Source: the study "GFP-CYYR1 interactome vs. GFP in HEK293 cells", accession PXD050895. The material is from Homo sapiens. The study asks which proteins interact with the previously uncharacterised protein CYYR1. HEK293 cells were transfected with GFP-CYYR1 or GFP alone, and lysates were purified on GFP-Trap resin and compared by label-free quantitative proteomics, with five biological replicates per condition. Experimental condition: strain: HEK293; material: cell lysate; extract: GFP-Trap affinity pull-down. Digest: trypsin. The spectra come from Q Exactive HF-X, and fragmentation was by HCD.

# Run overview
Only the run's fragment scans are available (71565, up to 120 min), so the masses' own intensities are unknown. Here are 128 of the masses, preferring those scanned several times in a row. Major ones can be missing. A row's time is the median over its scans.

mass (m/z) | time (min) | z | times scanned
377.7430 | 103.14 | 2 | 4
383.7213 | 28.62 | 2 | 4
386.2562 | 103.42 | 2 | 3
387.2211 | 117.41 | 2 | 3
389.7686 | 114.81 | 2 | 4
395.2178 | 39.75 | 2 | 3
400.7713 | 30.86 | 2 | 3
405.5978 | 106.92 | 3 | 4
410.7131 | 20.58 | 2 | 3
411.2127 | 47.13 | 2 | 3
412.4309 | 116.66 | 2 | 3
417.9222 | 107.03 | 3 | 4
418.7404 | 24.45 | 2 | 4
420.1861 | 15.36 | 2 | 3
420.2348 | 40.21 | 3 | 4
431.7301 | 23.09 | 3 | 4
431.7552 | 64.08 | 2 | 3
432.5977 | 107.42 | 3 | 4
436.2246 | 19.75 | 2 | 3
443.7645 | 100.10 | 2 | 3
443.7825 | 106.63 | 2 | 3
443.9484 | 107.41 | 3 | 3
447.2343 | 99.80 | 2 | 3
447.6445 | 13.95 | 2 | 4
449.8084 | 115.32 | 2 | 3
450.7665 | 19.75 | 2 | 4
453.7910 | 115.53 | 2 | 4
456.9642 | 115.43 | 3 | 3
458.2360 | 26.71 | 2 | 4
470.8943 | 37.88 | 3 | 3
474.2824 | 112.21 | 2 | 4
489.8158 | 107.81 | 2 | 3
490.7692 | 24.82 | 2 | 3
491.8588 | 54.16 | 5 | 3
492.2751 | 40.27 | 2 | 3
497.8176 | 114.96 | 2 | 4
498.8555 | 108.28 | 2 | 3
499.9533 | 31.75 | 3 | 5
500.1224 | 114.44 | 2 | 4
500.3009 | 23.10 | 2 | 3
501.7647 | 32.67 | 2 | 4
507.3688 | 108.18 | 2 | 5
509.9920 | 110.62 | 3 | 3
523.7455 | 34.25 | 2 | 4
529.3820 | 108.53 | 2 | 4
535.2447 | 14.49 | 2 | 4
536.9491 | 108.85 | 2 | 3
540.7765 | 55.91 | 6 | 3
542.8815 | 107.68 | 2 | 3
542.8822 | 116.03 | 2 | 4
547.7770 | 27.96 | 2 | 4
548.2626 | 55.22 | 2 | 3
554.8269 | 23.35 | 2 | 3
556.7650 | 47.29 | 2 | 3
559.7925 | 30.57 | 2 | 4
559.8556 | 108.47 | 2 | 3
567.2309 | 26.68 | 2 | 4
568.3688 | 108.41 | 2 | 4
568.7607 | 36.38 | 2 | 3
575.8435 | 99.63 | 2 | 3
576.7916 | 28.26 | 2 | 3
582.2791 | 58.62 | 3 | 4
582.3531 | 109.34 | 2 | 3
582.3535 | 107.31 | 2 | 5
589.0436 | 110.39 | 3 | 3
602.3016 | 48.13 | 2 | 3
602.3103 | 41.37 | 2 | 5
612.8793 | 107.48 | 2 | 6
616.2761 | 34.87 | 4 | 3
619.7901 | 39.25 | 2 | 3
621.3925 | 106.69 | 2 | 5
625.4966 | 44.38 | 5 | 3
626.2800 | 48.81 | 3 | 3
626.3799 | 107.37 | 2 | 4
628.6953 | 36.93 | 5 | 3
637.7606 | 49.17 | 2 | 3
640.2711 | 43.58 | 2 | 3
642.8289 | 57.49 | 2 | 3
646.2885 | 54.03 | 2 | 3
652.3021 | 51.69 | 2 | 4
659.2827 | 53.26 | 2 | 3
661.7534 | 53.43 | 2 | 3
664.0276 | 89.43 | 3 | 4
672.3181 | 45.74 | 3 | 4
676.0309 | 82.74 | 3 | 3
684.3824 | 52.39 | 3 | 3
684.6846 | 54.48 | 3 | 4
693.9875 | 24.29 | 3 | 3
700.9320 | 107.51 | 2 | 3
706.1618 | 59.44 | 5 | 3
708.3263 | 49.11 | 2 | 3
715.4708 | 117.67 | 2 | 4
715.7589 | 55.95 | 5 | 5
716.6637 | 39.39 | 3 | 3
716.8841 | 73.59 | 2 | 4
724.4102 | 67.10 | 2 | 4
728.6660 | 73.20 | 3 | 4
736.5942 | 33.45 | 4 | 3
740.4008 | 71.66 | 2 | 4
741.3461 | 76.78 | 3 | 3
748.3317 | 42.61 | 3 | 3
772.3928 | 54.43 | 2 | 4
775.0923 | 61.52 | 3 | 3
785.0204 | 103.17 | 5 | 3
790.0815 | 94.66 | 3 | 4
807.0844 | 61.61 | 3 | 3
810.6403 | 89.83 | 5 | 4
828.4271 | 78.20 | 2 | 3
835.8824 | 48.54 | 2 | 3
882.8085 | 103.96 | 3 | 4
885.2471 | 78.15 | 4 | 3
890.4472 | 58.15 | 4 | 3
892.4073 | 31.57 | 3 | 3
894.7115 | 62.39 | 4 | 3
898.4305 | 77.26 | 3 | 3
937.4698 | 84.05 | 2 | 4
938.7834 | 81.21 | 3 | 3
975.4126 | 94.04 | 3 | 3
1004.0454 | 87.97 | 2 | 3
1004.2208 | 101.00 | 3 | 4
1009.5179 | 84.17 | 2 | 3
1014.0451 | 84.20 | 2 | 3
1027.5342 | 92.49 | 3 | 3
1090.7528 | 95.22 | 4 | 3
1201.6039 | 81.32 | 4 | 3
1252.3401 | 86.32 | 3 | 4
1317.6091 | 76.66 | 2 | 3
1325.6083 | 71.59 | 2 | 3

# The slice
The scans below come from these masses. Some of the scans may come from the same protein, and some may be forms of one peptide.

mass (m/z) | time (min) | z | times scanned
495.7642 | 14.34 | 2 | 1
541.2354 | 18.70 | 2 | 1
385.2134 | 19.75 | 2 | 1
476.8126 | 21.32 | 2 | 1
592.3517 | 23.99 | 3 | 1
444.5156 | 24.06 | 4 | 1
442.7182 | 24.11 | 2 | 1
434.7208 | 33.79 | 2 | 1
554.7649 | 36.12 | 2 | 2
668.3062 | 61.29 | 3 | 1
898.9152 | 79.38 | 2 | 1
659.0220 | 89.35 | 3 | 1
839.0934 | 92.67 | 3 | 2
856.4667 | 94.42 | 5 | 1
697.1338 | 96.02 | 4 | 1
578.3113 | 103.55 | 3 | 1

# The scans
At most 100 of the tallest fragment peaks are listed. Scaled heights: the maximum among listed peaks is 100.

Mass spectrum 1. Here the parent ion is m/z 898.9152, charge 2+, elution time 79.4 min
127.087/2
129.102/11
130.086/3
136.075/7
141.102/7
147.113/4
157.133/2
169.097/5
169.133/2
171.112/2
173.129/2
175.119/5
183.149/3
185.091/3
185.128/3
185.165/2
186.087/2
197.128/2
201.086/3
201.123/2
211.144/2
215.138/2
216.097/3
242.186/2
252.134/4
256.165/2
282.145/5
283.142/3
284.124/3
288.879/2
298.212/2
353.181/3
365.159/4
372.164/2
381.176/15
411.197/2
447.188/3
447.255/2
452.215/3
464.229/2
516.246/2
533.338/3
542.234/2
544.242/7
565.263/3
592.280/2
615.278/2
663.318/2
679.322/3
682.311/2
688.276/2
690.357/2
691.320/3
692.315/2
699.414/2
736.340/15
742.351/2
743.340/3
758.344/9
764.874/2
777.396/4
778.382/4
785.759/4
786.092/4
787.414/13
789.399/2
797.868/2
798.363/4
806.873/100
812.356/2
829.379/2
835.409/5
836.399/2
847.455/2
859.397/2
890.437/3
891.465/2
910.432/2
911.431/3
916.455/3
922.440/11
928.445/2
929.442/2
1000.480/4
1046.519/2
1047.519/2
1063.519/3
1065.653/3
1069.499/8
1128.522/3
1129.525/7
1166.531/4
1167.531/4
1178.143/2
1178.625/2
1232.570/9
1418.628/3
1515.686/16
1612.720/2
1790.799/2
Candidate peptides:
1. (ac)-AAPPGEYFSVGSQVSCR (99%)
Source protein: Protein LSM12 (LSM12, Q3MHD2)
Peak annotations: 175.119 (y1+) | 365.159 (y3+) | 464.229 (y4+) | 592.280 (y5+) | 679.322 (y6+) | 736.340 (y7+) | 835.409 (y8+) | 922.440 (y9+) | 1069.499 (y10+) | 1232.570 (y11+) | 1418.628 (y13+) | 1515.686 (y14+) | 758.344 (y14++) | 1612.720 (y15+) | 806.873 (y15++) | 185.091 (b2+) | 282.145 (b3+) | 565.263 (b6+) | 797.868 (y15-H2O++) | 798.363 (y15-NH3++) | 141.102 (int(AP-CO)) | 169.097 (int(AP)) | 216.097 (int(SQ)) | 252.134 (int(PPG)) | 284.124 (int(PGE)) | 381.176 (int(PPGE)) | 447.188 (int(PGEY)) | 544.242 (int(PPGEY)) | 136.075 (immonium Y)

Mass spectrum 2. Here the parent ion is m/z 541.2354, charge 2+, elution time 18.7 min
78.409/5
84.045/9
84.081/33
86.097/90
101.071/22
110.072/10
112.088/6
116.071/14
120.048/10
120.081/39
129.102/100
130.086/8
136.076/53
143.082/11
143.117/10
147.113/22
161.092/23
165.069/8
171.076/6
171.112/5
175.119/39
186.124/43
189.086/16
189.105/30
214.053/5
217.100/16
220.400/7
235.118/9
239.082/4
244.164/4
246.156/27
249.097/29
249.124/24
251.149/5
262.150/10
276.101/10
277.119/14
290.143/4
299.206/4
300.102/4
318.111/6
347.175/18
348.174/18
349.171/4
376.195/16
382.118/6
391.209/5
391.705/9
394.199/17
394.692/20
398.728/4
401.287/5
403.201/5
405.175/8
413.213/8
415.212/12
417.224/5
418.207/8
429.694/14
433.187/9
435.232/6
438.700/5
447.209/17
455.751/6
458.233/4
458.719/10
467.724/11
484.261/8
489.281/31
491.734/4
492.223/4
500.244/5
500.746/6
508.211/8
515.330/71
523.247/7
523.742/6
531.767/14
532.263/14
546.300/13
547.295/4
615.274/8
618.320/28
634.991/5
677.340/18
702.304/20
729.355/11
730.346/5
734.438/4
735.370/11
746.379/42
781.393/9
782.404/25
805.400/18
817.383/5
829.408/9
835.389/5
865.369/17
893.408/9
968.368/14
Candidate peptides:
1. LCYSSDHEK (99%)
Source protein: Glutathione S-transferase Mu 3 (GSTM3, P21266)
Peak annotations: 147.113 (y1+) | 413.213 (y3+) | 615.274 (y5+) | 702.304 (y6+) | 865.369 (y7+) | 433.187 (y7++) | 968.368 (y8+) | 217.100 (b2+) | 129.102 (y1-H2O+) | 130.086 (y1-NH3+) | 189.105 (a2+) | 84.045 (immonium E-H2O) | 84.081 (immonium K-NH3) | 86.097 (immonium L/I) | 110.072 (immonium H) | 136.076 (immonium Y)

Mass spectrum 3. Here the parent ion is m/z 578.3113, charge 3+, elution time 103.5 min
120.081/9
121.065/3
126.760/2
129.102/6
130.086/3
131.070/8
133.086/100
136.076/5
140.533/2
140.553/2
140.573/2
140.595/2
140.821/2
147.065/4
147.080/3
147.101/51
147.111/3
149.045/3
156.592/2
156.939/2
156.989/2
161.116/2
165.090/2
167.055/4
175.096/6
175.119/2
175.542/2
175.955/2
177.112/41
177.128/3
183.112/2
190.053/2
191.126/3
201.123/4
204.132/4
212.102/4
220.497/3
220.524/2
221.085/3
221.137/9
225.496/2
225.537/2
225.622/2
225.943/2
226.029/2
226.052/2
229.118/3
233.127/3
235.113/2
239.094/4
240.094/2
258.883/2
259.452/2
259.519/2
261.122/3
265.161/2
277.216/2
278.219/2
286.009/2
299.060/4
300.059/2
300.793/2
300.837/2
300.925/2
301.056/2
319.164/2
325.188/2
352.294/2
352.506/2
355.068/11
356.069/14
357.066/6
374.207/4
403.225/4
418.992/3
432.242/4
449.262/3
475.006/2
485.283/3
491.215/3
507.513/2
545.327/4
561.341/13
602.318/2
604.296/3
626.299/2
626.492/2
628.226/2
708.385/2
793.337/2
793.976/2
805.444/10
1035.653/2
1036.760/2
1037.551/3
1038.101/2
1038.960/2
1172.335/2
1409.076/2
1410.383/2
Candidate peptides:
1. LDLDFPNLPYLLDGK (90%)
Source protein: Glutathione S-transferase Mu 3 (GSTM3, P21266)
Peak annotations: 147.111 (y1+) | 204.132 (y2+) | 319.164 (y3+) | 432.242 (y4+) | 545.327 (y5+) | 708.385 (y6+) | 805.444 (y7+) | 403.225 (y7++) | 229.118 (b2+) | 604.296 (b5+) | 129.102 (y1-H2O+) | 130.086 (y1-NH3+) | 201.123 (a2+) | 120.081 (immonium F) | 136.076 (immonium Y)

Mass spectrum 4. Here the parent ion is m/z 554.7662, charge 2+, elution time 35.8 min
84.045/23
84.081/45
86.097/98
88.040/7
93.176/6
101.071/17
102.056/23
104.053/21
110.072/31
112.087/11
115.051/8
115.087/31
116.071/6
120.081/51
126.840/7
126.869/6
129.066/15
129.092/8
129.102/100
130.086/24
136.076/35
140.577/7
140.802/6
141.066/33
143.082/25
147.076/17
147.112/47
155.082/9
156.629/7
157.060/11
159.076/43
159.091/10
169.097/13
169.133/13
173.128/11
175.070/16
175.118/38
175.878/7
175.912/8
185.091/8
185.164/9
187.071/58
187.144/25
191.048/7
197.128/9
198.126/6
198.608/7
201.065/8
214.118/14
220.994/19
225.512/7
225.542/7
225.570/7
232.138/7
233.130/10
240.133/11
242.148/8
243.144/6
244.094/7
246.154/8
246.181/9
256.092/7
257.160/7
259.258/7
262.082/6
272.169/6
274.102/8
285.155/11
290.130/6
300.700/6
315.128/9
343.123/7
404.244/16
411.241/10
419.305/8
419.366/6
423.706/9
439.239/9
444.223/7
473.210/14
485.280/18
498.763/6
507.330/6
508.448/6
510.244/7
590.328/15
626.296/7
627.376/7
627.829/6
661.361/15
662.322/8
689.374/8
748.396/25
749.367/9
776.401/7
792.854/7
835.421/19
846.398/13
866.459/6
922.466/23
Candidate peptides:
1. ADSSSAWSAVK (99%)
Source protein: E3 ubiquitin-protein ligase E3D (UBE3D, Q7Z6J8)
Peak annotations: 147.112 (y1+) | 246.181 (y2+) | 404.244 (y4+) | 590.328 (y5+) | 661.361 (y6+) | 748.396 (y7+) | 835.421 (y8+) | 922.466 (y9+) | 187.071 (b2+) | 274.102 (b3+) | 129.102 (y1-H2O+) | 130.086 (y1-NH3+) | 510.244 (y10-H2O++) | 256.092 (b3-H2O+) | 343.123 (b4-H2O+) | 159.076 (a2+) | 444.223 (int(WSAV)) | 84.081 (immonium K-NH3) | 88.040 (immonium D) | 159.091 (immonium W)

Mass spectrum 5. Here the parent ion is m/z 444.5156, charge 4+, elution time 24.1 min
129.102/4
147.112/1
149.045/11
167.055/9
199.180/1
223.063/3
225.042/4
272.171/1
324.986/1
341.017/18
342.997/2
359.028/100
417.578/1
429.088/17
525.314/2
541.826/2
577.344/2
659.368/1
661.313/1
Candidate peptides:
1. RVPTAPAATSKPGLRPR (90%)
Source protein: G2/mitotic-specific cyclin-B1 (CCNB1, P14635)
Peak annotations: 272.171 (y2+) | 541.826 (y10++) | 577.344 (y11++) | 417.578 (y12+++) | 525.314 (b5+)

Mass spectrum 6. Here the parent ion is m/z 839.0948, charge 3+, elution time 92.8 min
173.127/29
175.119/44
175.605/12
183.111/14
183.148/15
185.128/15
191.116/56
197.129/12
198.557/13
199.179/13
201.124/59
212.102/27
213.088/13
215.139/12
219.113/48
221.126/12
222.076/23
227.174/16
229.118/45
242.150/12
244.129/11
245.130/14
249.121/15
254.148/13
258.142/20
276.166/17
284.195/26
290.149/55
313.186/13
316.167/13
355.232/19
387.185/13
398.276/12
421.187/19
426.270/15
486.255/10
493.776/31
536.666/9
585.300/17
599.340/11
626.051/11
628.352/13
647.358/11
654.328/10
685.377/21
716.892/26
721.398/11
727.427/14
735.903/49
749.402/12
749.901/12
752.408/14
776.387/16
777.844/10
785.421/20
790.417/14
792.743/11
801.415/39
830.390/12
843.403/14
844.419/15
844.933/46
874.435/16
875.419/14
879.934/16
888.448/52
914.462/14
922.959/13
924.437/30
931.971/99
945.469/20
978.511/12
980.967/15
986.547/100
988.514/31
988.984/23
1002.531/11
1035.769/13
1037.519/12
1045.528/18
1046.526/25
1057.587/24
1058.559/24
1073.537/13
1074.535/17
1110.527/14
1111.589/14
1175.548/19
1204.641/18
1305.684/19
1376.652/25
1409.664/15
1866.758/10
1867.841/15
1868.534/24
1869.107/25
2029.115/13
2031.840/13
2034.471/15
Candidate peptides: unidentified

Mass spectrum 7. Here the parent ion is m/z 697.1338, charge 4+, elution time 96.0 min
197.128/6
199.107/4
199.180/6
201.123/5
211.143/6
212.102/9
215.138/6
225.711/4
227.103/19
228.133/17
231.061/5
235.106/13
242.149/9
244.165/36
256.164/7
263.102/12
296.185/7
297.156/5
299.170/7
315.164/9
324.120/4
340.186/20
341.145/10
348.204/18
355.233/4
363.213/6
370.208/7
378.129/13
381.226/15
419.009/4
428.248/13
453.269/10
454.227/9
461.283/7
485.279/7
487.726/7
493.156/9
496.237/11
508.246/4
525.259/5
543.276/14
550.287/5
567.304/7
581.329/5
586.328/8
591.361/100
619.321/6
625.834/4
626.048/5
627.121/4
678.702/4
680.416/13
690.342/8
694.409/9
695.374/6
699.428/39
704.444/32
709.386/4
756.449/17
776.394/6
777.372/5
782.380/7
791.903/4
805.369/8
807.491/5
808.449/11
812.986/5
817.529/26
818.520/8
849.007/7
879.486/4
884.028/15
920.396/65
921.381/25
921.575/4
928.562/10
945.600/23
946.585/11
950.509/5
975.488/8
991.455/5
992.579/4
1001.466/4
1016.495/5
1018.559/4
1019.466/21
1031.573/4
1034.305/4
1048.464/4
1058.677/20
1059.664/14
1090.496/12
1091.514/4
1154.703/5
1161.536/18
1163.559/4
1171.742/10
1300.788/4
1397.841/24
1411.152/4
Candidate peptides:
1. GKEIDFDDVAAINPELLQLLPLHPK (99%)
Source protein: Kinesin-like protein KIF2C (KIF2C, Q99661)
Peak annotations: 244.165 (y2+) | 381.226 (y3+) | 591.361 (y5+) | 296.185 (y5++) | 704.444 (y6+) | 817.529 (y7+) | 945.600 (y8+) | 1058.677 (y9+) | 1171.742 (y10+) | 1300.788 (y11+) | 1397.841 (y12+) | 699.428 (y12++) | 756.449 (y13++) | 812.986 (y14++) | 884.028 (y16++) | 315.164 (b3+) | 428.248 (b4+) | 543.276 (b5+) | 690.342 (b6+) | 805.369 (b7+) | 920.396 (b8+) | 1019.466 (b9+) | 1090.496 (b10+) | 1161.536 (b11+) | 363.213 (y3-H2O+) | 928.562 (y8-NH3+) | 297.156 (b3-H2O+) | 525.259 (b5-H2O+) | 1001.466 (b9-H2O+) | 777.372 (a7+) | 199.107 (int(PE-CO)) | 211.143 (int(LP)) | 212.102 (int(NP)) | 227.103 (int(PE)) | 228.133 (int(IN)) | 231.061 (int(DD)) | 235.106 (int(DF-CO)) | 242.149 (int(LQ)) | 256.164 (int(AAI)) | 263.102 (int(DF)) | 299.170 (int(AIN)) | 340.186 (int(PEL)) | 341.145 (int(NPE)) | 348.204 (int(PLH)) | 355.233 (int(LLQ)) | 370.208 (int(AAIN)) | 378.129 (int(DFD)) | 453.269 (int(PELL)) | 454.227 (int(INPE)) | 461.283 (int(LPLH)) | 493.156 (int(DFDD)) | 581.329 (int(PELLQ)) | 694.409 (int(PELLQL))

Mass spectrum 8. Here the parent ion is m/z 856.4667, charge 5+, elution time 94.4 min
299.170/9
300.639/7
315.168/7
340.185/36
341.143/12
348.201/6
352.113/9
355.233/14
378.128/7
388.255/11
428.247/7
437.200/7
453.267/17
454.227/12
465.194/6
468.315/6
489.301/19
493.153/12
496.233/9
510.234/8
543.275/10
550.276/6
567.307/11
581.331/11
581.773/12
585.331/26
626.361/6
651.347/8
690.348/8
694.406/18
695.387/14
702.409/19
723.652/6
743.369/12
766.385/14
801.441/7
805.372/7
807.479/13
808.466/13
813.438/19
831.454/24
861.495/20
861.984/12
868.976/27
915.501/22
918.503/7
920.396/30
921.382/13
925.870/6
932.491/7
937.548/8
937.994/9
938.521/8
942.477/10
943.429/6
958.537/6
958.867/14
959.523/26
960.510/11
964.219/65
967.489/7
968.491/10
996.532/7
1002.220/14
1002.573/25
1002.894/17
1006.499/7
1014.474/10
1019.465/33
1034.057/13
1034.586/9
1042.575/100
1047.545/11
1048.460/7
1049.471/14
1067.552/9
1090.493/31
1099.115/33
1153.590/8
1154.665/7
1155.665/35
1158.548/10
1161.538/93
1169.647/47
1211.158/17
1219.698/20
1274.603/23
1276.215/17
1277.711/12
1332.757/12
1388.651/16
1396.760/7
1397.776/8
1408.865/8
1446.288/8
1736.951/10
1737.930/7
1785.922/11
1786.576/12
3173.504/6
Against scan 7, this peptide measures about 1492.79 Da heavier. Recurring here: that scan's b4+, b5+, b6+, b7+, b8+, b9+, b10+ and b11+. Moved by the same mass, divided by the ion's charge: scan 7's y2+ to 1736.951 (y15+ here), y5++ to 1042.575 (y18++ here).
Candidate peptides:
1. GKEIDFDDVAAINPELLQLLPLHPKDNLPLQENVTIQK (99%)
Source protein: Kinesin-like protein KIF2C (KIF2C, Q99661)
Peak annotations: 388.255 (y3+) | 489.301 (y4+) | 702.409 (y6+) | 831.454 (y7+) | 959.523 (y8+) | 1169.647 (y10+) | 585.331 (y10++) | 1396.760 (y12+) | 1736.951 (y15+) | 868.976 (y15++) | 1042.575 (y18++) | 695.387 (y18+++) | 1099.115 (y19++) | 1155.665 (y20++) | 1219.698 (y21++) | 1276.215 (y22++) | 1332.757 (y23++) | 964.219 (y25+++) | 1002.220 (y26+++) | 315.168 (b3+) | 428.247 (b4+) | 543.275 (b5+) | 690.348 (b6+) | 805.372 (b7+) | 920.396 (b8+) | 1019.465 (b9+) | 510.234 (b9++) | 1090.493 (b10+) | 1161.538 (b11+) | 1274.603 (b12+) | 1388.651 (b13+) | 743.369 (b14++) | 813.438 (y7-H2O+) | 942.477 (y8-NH3+) | 1034.057 (y18-NH3++) | 1211.158 (y21-NH3++) | 299.170 (int(AIN)) | 340.185 (int(PEL)) | 341.143 (int(NPE)) | 348.201 (int(PLH)) | 355.233 (int(LLQ)) | 378.128 (int(DFD)) | 453.267 (int(PELL)) | 454.227 (int(INPE)) | 468.315 (int(LLQL)) | 493.153 (int(DFDD)) | 581.331 (int(PELLQ)) | 694.406 (int(PELLQL)) | 1397.776 (y12+ 13C)

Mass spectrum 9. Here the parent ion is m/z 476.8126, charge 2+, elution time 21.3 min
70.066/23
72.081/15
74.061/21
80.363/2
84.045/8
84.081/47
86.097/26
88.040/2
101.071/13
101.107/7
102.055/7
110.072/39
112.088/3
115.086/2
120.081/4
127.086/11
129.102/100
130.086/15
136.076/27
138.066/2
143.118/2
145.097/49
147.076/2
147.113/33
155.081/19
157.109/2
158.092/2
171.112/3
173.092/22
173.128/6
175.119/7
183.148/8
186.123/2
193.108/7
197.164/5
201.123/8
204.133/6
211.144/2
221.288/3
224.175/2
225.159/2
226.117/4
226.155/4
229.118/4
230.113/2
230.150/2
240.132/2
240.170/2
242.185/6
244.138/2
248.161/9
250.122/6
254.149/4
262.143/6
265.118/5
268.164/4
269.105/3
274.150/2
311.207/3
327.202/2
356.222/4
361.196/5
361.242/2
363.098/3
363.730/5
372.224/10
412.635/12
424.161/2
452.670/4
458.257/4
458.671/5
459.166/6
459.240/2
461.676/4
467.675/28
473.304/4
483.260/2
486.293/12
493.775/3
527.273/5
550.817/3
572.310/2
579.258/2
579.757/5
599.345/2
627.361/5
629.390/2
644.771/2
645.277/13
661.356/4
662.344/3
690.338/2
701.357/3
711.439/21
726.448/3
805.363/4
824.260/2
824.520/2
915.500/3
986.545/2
Candidate peptides:
1. KLPKPLEK (95%)
Source protein: G2/mitotic-specific cyclin-B1 (CCNB1, P14635)
Peak annotations: 147.113 (y1+) | 486.293 (y4+) | 711.439 (y6+) | 356.222 (y6++) | 824.520 (y7+) | 242.185 (b2+) | 129.102 (y1-H2O+) | 130.086 (y1-NH3+) | 224.175 (b2-H2O+) | 225.159 (b2-NH3+) | 101.107 (a1+) | 70.066 (immonium P) | 84.045 (immonium E-H2O) | 84.081 (immonium K-NH3) | 86.097 (immonium L/I) | 102.055 (immonium E)

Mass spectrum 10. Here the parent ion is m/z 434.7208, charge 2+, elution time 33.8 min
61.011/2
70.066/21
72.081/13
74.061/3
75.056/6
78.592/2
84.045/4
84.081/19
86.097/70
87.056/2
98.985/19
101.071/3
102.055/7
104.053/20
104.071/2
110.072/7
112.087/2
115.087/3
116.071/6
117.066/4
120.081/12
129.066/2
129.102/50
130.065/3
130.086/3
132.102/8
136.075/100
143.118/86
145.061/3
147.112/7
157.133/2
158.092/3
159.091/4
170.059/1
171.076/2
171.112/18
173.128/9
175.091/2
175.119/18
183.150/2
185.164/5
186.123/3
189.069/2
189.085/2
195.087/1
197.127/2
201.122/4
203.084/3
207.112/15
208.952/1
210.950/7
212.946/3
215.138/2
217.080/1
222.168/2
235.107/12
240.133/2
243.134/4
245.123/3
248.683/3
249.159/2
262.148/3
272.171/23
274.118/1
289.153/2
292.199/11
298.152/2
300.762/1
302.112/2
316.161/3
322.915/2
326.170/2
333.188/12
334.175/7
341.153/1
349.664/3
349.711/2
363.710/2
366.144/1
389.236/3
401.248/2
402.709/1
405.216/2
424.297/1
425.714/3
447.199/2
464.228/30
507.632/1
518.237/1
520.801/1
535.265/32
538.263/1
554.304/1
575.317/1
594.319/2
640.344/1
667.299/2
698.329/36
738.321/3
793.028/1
Candidate peptides:
1. GIYAMASR (99%)
Source protein: Kinesin-like protein KIF2C (KIF2C, Q99661)
Peak annotations: 175.119 (y1+) | 262.148 (y2+) | 333.188 (y3+) | 464.228 (y4+) | 535.265 (y5+) | 698.329 (y6+) | 349.664 (y6++) | 171.112 (b2+) | 334.175 (b3+) | 405.216 (b4+) | 158.092 (y1-NH3+) | 245.123 (y2-NH3+) | 447.199 (y4-NH3+) | 341.153 (y6-NH3++) | 316.161 (b3-H2O+) | 518.237 (b5-H2O+) | 143.118 (a2+) | 425.714 (precursor-H2O++) | 175.091 (int(AM-CO)) | 203.084 (int(AM)) | 207.112 (int(YA-CO)) | 235.107 (int(YA)) | 86.097 (immonium L/I) | 104.053 (immonium M) | 112.087 (immonium R-NH3) | 136.075 (immonium Y)

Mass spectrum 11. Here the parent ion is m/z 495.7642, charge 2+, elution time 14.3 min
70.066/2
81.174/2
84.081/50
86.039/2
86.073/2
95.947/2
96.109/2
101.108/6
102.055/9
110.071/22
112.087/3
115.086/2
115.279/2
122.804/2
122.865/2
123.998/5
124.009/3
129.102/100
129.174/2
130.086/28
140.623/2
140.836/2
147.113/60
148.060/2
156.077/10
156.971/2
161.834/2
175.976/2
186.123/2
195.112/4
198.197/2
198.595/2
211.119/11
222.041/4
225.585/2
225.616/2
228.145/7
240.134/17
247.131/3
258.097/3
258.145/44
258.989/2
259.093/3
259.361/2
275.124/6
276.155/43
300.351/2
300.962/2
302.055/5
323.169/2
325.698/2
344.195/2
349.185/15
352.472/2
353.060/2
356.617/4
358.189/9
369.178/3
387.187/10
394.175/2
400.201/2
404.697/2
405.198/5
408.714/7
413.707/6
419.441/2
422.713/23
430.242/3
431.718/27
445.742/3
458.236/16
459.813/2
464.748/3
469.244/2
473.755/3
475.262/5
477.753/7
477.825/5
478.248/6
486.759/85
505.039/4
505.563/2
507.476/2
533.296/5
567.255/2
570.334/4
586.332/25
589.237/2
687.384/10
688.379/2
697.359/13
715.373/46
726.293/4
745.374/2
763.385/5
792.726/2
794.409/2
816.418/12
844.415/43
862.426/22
Candidate peptides:
1. ARTEKEEK (99%)
Source protein: Protein LSM12 (LSM12, Q3MHD2)
Peak annotations: 147.113 (y1+) | 276.155 (y2+) | 405.198 (y3+) | 533.296 (y4+) | 763.385 (y6+) | 228.145 (b2+) | 458.236 (b4+) | 586.332 (b5+) | 715.373 (b6+) | 358.189 (b6++) | 844.415 (b7+) | 422.713 (b7++) | 129.102 (y1-H2O+) | 130.086 (y1-NH3+) | 258.145 (y2-H2O+) | 387.187 (y3-H2O+) | 745.374 (y6-H2O+) | 211.119 (b2-NH3+) | 697.359 (b6-H2O+) | 349.185 (b6-H2O++) | 413.707 (b7-H2O++) | 430.242 (a4+) | 816.418 (a7+) | 486.759 (precursor-H2O++) | 259.093 (int(EE)) | 84.081 (immonium K-NH3) | 101.108 (immonium K) | 102.055 (immonium E) | 112.087 (immonium R-NH3)

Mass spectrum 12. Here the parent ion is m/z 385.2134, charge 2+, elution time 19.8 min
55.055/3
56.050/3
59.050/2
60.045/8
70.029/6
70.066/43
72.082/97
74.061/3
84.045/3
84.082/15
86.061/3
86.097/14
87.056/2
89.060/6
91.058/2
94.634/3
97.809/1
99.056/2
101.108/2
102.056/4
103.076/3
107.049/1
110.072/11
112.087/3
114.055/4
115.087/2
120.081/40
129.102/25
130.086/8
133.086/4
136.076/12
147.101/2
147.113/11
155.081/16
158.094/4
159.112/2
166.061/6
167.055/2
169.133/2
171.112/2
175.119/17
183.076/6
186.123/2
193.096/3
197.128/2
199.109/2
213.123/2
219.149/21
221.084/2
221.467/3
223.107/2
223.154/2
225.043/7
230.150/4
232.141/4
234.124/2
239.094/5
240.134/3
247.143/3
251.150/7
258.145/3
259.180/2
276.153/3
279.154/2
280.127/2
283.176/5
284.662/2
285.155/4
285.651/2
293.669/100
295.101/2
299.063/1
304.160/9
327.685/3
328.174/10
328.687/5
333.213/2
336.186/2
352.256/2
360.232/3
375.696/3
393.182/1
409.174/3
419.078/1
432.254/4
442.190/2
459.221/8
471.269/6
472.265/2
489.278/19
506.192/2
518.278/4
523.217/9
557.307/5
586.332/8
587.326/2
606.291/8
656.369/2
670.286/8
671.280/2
Candidate peptides:
1. (ac)-AVSHSVK (85%)
2. anything else (15%)
Source protein: U7 snRNA-associated Sm-like protein LSm10 (LSM10, Q969L4)
Peak annotations: 147.113 (y1+) | 333.213 (y3+) | 557.307 (y5+) | 279.154 (y5++) | 656.369 (y6+) | 328.687 (y6++) | 114.055 (b1+) | 213.123 (b2+) | 129.102 (y1-H2O+) | 130.086 (y1-NH3+) | 86.061 (a1+) | 60.045 (immonium S) | 72.082 (immonium V) | 84.082 (immonium K-NH3) | 101.108 (immonium K) | 110.072 (immonium H)

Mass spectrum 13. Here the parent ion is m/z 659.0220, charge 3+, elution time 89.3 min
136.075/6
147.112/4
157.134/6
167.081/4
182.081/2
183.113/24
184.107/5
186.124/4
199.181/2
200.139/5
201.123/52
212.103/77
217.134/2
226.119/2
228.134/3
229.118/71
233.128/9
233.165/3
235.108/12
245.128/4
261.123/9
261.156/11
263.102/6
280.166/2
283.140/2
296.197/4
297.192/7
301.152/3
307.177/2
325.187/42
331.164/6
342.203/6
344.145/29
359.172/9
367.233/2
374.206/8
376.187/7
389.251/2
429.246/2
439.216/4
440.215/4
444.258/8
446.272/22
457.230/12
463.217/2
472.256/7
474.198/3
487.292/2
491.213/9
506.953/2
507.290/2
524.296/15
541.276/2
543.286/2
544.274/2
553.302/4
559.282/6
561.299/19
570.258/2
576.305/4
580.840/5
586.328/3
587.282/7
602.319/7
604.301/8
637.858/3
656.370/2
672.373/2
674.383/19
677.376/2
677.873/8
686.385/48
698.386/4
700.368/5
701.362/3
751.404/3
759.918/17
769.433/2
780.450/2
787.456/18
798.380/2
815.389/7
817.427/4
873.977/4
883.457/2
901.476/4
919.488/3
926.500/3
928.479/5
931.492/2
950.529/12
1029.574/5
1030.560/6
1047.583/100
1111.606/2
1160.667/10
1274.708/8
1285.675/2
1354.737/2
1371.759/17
Against scan 3, the neutral mass is about 242.13 Da heavier. Recurring here: scan 3's b2+, b5+ and y1+. Moved by the same mass: scan 3's y2+ to 446.272 (y4+ here), y3+ to 561.299 (y5+ here), y4+ to 674.383 (y6+ here), y6+ to 950.529 (y8+ here), y7+ to 1047.583 (y9+ here).
Candidate peptides:
1. LDLDFPNLPYLLDGKNK (99%)
Source protein: Glutathione S-transferase Mu 3 (GSTM3, P21266)
Peak annotations: 147.112 (y1+) | 261.156 (y2+) | 389.251 (y3+) | 446.272 (y4+) | 561.299 (y5+) | 674.383 (y6+) | 950.529 (y8+) | 1047.583 (y9+) | 524.296 (y9++) | 1160.667 (y10+) | 580.840 (y10++) | 1274.708 (y11+) | 637.858 (y11++) | 1371.759 (y12+) | 686.385 (y12++) | 759.918 (y13++) | 817.427 (y14++) | 873.977 (y15++) | 931.492 (y16++) | 229.118 (b2+) | 342.203 (b3+) | 457.230 (b4+) | 604.301 (b5+) | 815.389 (b7+) | 928.479 (b8+) | 429.246 (y4-NH3+) | 543.286 (y5-H2O+) | 544.274 (y5-NH3+) | 656.370 (y6-H2O+) | 1029.574 (y9-H2O+) | 1030.560 (y9-NH3+) | 1354.737 (y12-NH3+) | 677.376 (y12-H2O++) | 677.873 (y12-NH3++) | 751.404 (y13-NH3++) | 439.216 (b4-H2O+) | 201.123 (a2+) | 576.305 (a5+) | 184.107 (int(PN-CO)) | 186.124 (int(GK)) | 200.139 (int(NL-CO)) | 212.103 (int(PN)) | 217.134 (int(FP-CO)) | 228.134 (int(NL)) | 233.128 (int(PY-CO)) | 235.108 (int(DF-CO)) | 245.128 (int(FP)) | 261.123 (int(PY)) | 263.102 (int(DF)) | 301.152 (int(DGK)) | 325.187 (int(PNL)) | 344.145 (int(DLD)) | 359.172 (int(FPN)) | 374.206 (int(LPY)) | 376.187 (int(LDF)) | 472.256 (int(FPNL)) | 474.198 (int(DFPN)) | 487.292 (int(LPYL)) | 491.213 (int(DLDF)) | 602.319 (int(PYLLD)) | 698.386 (int(PNLPYL)) | 136.075 (immonium Y)

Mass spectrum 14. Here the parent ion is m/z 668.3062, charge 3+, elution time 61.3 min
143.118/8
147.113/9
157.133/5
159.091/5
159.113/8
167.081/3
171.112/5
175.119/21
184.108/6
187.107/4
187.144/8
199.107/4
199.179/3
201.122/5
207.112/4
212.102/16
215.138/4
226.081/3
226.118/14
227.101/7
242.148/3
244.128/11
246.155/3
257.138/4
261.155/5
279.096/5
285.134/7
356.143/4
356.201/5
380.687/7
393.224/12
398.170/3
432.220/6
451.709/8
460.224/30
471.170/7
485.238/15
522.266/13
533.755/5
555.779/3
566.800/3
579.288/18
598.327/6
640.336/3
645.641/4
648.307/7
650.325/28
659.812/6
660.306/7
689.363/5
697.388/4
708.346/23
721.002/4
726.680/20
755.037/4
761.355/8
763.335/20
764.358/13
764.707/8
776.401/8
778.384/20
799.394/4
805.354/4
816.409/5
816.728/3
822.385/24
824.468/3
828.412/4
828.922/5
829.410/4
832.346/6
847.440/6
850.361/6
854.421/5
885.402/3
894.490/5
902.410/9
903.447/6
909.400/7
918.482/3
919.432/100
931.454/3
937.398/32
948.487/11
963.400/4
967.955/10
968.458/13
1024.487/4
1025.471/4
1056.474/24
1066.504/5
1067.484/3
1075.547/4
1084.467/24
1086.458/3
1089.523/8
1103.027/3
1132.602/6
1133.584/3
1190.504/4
Candidate peptides:
1. RAQEYDSSFPNWEFAR (99%)
Source protein: Kinesin-like protein KIF2C (KIF2C, Q99661)
Peak annotations: 175.119 (y1+) | 246.155 (y2+) | 393.224 (y3+) | 522.266 (y4+) | 708.346 (y5+) | 822.385 (y6+) | 919.432 (y7+) | 460.224 (y7++) | 1066.504 (y8+) | 533.755 (y8++) | 356.201 (b3+) | 485.238 (b4+) | 648.307 (b5+) | 763.335 (b6+) | 850.361 (b7+) | 937.398 (b8+) | 1084.467 (b9+) | 805.354 (y6-NH3+) | 902.410 (y7-NH3+) | 451.709 (y7-NH3++) | 832.346 (b7-H2O+) | 909.400 (a8+) | 1056.474 (a9+) | 184.108 (int(PN-CO)) | 212.102 (int(PN)) | 279.096 (int(YD)) | 159.091 (immonium W)
Probably mixed in: KDPQGLGLHFYKHGEPEEDIVGLQAFQER, 5+, precursor 668.34. Ions: 244.128 (b2+) | 432.220 (y3+) | 579.288 (y4+) | 650.325 (y5+) | 778.384 (y6+) | 948.487 (y8+)

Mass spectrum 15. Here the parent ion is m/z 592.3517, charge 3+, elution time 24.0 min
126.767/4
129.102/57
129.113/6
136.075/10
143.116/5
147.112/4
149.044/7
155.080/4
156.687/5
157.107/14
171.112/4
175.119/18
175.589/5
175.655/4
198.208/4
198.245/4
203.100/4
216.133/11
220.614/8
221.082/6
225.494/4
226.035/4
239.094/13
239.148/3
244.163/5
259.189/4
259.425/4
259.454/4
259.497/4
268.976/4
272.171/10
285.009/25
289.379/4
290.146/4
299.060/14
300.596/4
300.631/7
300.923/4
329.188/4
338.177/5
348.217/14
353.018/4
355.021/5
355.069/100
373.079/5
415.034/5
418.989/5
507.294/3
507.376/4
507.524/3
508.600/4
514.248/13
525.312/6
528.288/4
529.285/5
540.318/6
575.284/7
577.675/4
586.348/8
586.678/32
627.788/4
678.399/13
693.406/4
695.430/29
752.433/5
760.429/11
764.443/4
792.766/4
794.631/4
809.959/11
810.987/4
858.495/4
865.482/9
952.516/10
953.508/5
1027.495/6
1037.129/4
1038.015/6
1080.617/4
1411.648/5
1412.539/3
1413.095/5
Candidate peptides:
1. RVPTAPAATSKPGLRPR (99%)
Source protein: G2/mitotic-specific cyclin-B1 (CCNB1, P14635)
Peak annotations: 175.119 (y1+) | 272.171 (y2+) | 695.430 (y6+) | 348.217 (y6++) | 760.429 (y15++) | 809.959 (y16++) | 540.318 (y16+++) | 525.312 (b5+) | 693.406 (b7+) | 764.443 (b8+) | 865.482 (b9+) | 952.516 (b10+) | 1080.617 (b11+) | 752.433 (b15++) | 157.107 (y1-H2O+) | 678.399 (y6-NH3+) | 239.148 (b2-NH3+) | 507.294 (b5-H2O+) | 129.113 (a1+) | 586.348 (precursor-H2O+++) | 586.678 (precursor-NH3+++)

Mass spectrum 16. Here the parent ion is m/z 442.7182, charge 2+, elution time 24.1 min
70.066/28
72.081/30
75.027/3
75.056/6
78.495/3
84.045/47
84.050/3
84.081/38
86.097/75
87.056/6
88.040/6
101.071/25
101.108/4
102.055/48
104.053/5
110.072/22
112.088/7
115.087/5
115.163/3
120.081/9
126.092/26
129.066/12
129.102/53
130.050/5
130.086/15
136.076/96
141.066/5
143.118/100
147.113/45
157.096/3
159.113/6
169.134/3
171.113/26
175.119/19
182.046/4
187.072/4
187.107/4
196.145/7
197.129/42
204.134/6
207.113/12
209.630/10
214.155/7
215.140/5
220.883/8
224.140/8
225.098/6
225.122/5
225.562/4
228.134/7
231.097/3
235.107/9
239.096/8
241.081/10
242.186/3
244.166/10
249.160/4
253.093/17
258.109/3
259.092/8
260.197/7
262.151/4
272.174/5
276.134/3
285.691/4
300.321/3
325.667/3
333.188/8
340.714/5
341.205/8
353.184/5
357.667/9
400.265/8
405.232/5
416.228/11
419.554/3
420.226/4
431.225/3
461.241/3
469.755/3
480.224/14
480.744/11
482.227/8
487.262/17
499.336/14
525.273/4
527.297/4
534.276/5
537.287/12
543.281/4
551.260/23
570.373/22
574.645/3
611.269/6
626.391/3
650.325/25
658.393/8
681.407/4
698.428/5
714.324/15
Compared with scan 10, the neutral mass is about 15.99 Da heavier. Recurring here: scan 10's b2+, y1+, y2+ and y3+. Moved by the same mass, divided by the ion's charge: scan 10's y4+ to 480.224, y5+ to 551.260, y6+ to 714.324, y6++ to 357.667.
Candidate peptides:
1. GIYAM(ox)ASR (99%)
Source protein: Kinesin-like protein KIF2C (KIF2C, Q99661)
Peak annotations: 175.119 (y1+) | 262.151 (y2+) | 333.188 (y3+) | 480.224 (y4+) | 551.260 (y5+) | 276.134 (y5++) | 714.324 (y6+) | 357.667 (y6++) | 171.113 (b2+) | 416.228 (y4-CH4SO+) | 487.262 (y5-CH4SO+) | 650.325 (y6-CH4SO+) | 325.667 (y6-CH4SO++) | 143.118 (a2+) | 86.097 (immonium L/I) | 104.053 (immonium M) | 112.088 (immonium R-NH3) | 136.076 (immonium Y)
Probably mixed in: QLEEEQAVRPK, 3+, precursor 442.91. Ions: 147.113 (y1+) | 244.166 (y2+) | 400.265 (y3+) | 499.336 (y4+) | 570.373 (y5+) | 698.428 (y6+)

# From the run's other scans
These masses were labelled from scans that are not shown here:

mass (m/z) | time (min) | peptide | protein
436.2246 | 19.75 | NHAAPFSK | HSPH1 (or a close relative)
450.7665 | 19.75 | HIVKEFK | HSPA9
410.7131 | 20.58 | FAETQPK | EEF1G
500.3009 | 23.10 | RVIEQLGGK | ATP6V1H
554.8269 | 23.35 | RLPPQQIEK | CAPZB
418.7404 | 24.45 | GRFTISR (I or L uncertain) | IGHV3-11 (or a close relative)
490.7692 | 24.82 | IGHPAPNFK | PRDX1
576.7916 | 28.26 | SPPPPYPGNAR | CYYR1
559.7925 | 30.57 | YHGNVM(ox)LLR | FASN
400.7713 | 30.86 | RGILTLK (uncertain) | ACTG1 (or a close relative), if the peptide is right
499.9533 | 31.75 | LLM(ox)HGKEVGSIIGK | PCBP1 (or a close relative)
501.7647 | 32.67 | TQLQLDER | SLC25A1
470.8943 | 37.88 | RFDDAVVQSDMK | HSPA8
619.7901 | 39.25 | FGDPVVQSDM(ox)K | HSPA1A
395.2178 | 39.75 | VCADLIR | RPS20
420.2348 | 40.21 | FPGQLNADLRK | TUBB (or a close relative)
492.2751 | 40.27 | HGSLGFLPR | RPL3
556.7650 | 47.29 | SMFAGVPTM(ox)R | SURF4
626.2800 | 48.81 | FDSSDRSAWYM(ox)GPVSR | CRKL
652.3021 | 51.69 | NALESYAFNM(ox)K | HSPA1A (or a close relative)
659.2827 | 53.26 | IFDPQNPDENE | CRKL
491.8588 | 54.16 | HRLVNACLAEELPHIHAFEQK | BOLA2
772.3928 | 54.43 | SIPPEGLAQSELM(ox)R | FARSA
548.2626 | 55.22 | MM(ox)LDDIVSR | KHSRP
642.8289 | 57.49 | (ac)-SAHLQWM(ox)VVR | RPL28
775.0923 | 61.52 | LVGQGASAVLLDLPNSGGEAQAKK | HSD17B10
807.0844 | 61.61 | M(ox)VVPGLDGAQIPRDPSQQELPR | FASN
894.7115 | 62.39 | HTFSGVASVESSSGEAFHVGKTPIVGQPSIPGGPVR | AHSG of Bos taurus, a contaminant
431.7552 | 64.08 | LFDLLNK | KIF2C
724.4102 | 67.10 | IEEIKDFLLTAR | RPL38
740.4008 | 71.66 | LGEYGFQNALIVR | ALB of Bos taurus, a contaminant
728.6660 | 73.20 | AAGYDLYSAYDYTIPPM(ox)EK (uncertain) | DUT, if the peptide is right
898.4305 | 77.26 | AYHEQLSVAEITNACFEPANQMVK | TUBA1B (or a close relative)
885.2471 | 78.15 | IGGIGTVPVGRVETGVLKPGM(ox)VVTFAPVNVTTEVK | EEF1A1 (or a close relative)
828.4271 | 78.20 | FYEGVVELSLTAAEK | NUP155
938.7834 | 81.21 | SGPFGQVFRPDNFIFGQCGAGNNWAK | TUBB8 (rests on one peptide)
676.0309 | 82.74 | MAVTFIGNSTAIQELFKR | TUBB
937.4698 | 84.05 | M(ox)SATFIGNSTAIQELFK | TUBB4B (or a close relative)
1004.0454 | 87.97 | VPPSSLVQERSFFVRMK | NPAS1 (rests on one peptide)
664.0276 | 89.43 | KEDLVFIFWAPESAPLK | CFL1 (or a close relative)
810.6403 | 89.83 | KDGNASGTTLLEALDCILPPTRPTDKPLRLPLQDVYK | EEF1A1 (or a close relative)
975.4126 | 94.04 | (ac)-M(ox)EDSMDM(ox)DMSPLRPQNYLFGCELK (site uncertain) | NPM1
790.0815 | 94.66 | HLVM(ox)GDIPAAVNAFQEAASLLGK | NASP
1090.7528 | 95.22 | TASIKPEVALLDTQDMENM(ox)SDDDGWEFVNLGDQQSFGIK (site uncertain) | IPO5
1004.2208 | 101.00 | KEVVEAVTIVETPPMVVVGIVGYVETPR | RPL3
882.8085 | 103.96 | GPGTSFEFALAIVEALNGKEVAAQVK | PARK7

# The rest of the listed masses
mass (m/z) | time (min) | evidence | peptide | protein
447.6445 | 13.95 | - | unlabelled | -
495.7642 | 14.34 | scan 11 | ARTEKEEK | LSM12
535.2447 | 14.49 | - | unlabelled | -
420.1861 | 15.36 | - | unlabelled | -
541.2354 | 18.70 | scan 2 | LCYSSDHEK | GSTM3
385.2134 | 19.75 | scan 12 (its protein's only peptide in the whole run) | (ac)-AVSHSVK | LSM10 (rests on one peptide)
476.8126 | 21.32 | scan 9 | KLPKPLEK | CCNB1
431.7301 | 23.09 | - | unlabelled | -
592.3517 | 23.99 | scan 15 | RVPTAPAATSKPGLRPR | CCNB1
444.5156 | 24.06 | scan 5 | RVPTAPAATSKPGLRPR | CCNB1
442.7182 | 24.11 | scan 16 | GIYAM(ox)ASR | KIF2C
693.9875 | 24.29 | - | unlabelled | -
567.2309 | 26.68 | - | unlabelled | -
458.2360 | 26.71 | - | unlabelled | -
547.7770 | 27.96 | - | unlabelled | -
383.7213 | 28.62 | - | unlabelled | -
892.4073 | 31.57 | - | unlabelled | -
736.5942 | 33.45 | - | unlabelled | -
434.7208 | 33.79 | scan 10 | GIYAMASR | KIF2C
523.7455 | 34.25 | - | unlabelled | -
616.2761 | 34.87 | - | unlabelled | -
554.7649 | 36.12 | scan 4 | ADSSSAWSAVK | UBE3D
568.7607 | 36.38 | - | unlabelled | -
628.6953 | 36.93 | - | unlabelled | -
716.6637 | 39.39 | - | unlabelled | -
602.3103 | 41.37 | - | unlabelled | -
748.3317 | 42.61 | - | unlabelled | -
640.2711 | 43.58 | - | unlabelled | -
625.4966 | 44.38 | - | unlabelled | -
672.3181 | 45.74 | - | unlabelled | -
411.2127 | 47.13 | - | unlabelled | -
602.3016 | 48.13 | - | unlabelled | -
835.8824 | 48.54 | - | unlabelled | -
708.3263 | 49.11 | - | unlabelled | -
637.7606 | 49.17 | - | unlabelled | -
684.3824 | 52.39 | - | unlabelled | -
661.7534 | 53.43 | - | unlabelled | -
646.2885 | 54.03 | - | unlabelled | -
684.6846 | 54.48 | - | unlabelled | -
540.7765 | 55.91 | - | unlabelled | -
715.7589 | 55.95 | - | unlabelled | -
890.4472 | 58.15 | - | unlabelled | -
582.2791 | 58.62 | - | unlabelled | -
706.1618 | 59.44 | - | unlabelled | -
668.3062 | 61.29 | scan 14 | RAQEYDSSFPNWEFAR | KIF2C
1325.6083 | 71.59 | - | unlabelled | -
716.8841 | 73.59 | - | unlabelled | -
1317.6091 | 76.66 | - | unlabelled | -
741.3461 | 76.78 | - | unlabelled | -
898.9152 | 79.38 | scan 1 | (ac)-AAPPGEYFSVGSQVSCR | LSM12
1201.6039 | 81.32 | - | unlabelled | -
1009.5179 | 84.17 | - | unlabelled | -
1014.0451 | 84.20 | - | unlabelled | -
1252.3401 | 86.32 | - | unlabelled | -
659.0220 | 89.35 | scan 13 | LDLDFPNLPYLLDGKNK | GSTM3
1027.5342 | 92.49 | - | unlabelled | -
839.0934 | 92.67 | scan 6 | unlabelled | -
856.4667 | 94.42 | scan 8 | GKEIDFDDVAAINPELLQLLPLHPKDNLPLQENVTIQK | KIF2C
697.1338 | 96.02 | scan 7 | GKEIDFDDVAAINPELLQLLPLHPK | KIF2C
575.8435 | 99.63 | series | likely a PEG-type polymer or detergent, one of a series with steps of C2H4O | -
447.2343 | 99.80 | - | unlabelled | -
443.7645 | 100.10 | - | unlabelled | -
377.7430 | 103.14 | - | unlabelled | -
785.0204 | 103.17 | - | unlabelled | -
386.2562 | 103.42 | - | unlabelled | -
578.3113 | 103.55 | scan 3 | LDLDFPNLPYLLDGK | GSTM3
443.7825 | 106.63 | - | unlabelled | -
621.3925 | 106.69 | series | likely a PEG-type polymer or detergent, one of a series with steps of C2H4O | -
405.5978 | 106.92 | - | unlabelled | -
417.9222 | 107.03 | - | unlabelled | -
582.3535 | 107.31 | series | likely a PEG-type polymer or detergent, one of a series with steps of C2H4O | -
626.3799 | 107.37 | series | likely a PEG-type polymer or detergent, one of a series with steps of C2H4O | -
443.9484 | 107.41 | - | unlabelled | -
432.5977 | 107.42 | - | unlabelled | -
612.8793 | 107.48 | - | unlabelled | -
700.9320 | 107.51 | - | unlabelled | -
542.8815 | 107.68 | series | likely a PEG-type polymer or detergent, one of a series with steps of C2H4O | -
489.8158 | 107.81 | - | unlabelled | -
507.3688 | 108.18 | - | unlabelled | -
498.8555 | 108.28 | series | likely a PEG-type polymer or detergent, one of a series with steps of C2H4O | -
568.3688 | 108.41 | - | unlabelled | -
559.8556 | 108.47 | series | likely a PEG-type polymer or detergent, one of a series with steps of C2H4O | -
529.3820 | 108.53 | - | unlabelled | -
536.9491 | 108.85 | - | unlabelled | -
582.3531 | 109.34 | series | likely a PEG-type polymer or detergent, one of a series with steps of C2H4O | -
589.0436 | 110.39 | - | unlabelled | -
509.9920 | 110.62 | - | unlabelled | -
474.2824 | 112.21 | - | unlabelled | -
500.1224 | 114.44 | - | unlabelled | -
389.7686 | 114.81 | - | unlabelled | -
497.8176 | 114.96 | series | likely a PEG-type polymer or detergent, one of a series with steps of C2H4O | -
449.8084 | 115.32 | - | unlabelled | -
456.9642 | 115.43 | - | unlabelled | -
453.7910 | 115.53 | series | likely a PEG-type polymer or detergent, one of a series with steps of C2H4O | -
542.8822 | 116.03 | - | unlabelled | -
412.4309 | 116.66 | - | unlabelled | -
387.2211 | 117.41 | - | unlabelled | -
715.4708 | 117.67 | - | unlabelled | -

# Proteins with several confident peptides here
- Scans 1 and 11: 2 peptides of Protein LSM12 (LSM12, Q3MHD2). These scans cover residues 2-18 and 91-98 of its 195 residues.
- Scans 2, 3 and 13: 3 peptides of Glutathione S-transferase Mu 3 (GSTM3, P21266). These scans cover residues 57-73 and 118-126 of its 225 residues.
- Scans 5, 9 and 15: 2 peptides of G2/mitotic-specific cyclin-B1 (CCNB1, P14635). These scans cover residues 26-42 and 78-85 of its 433 residues.
- Scans 7, 8, 10, 14 and 16: 4 peptides of Kinesin-like protein KIF2C (KIF2C, Q99661). These scans cover residues 53-90, 219-234 and 372-379 of its 725 residues.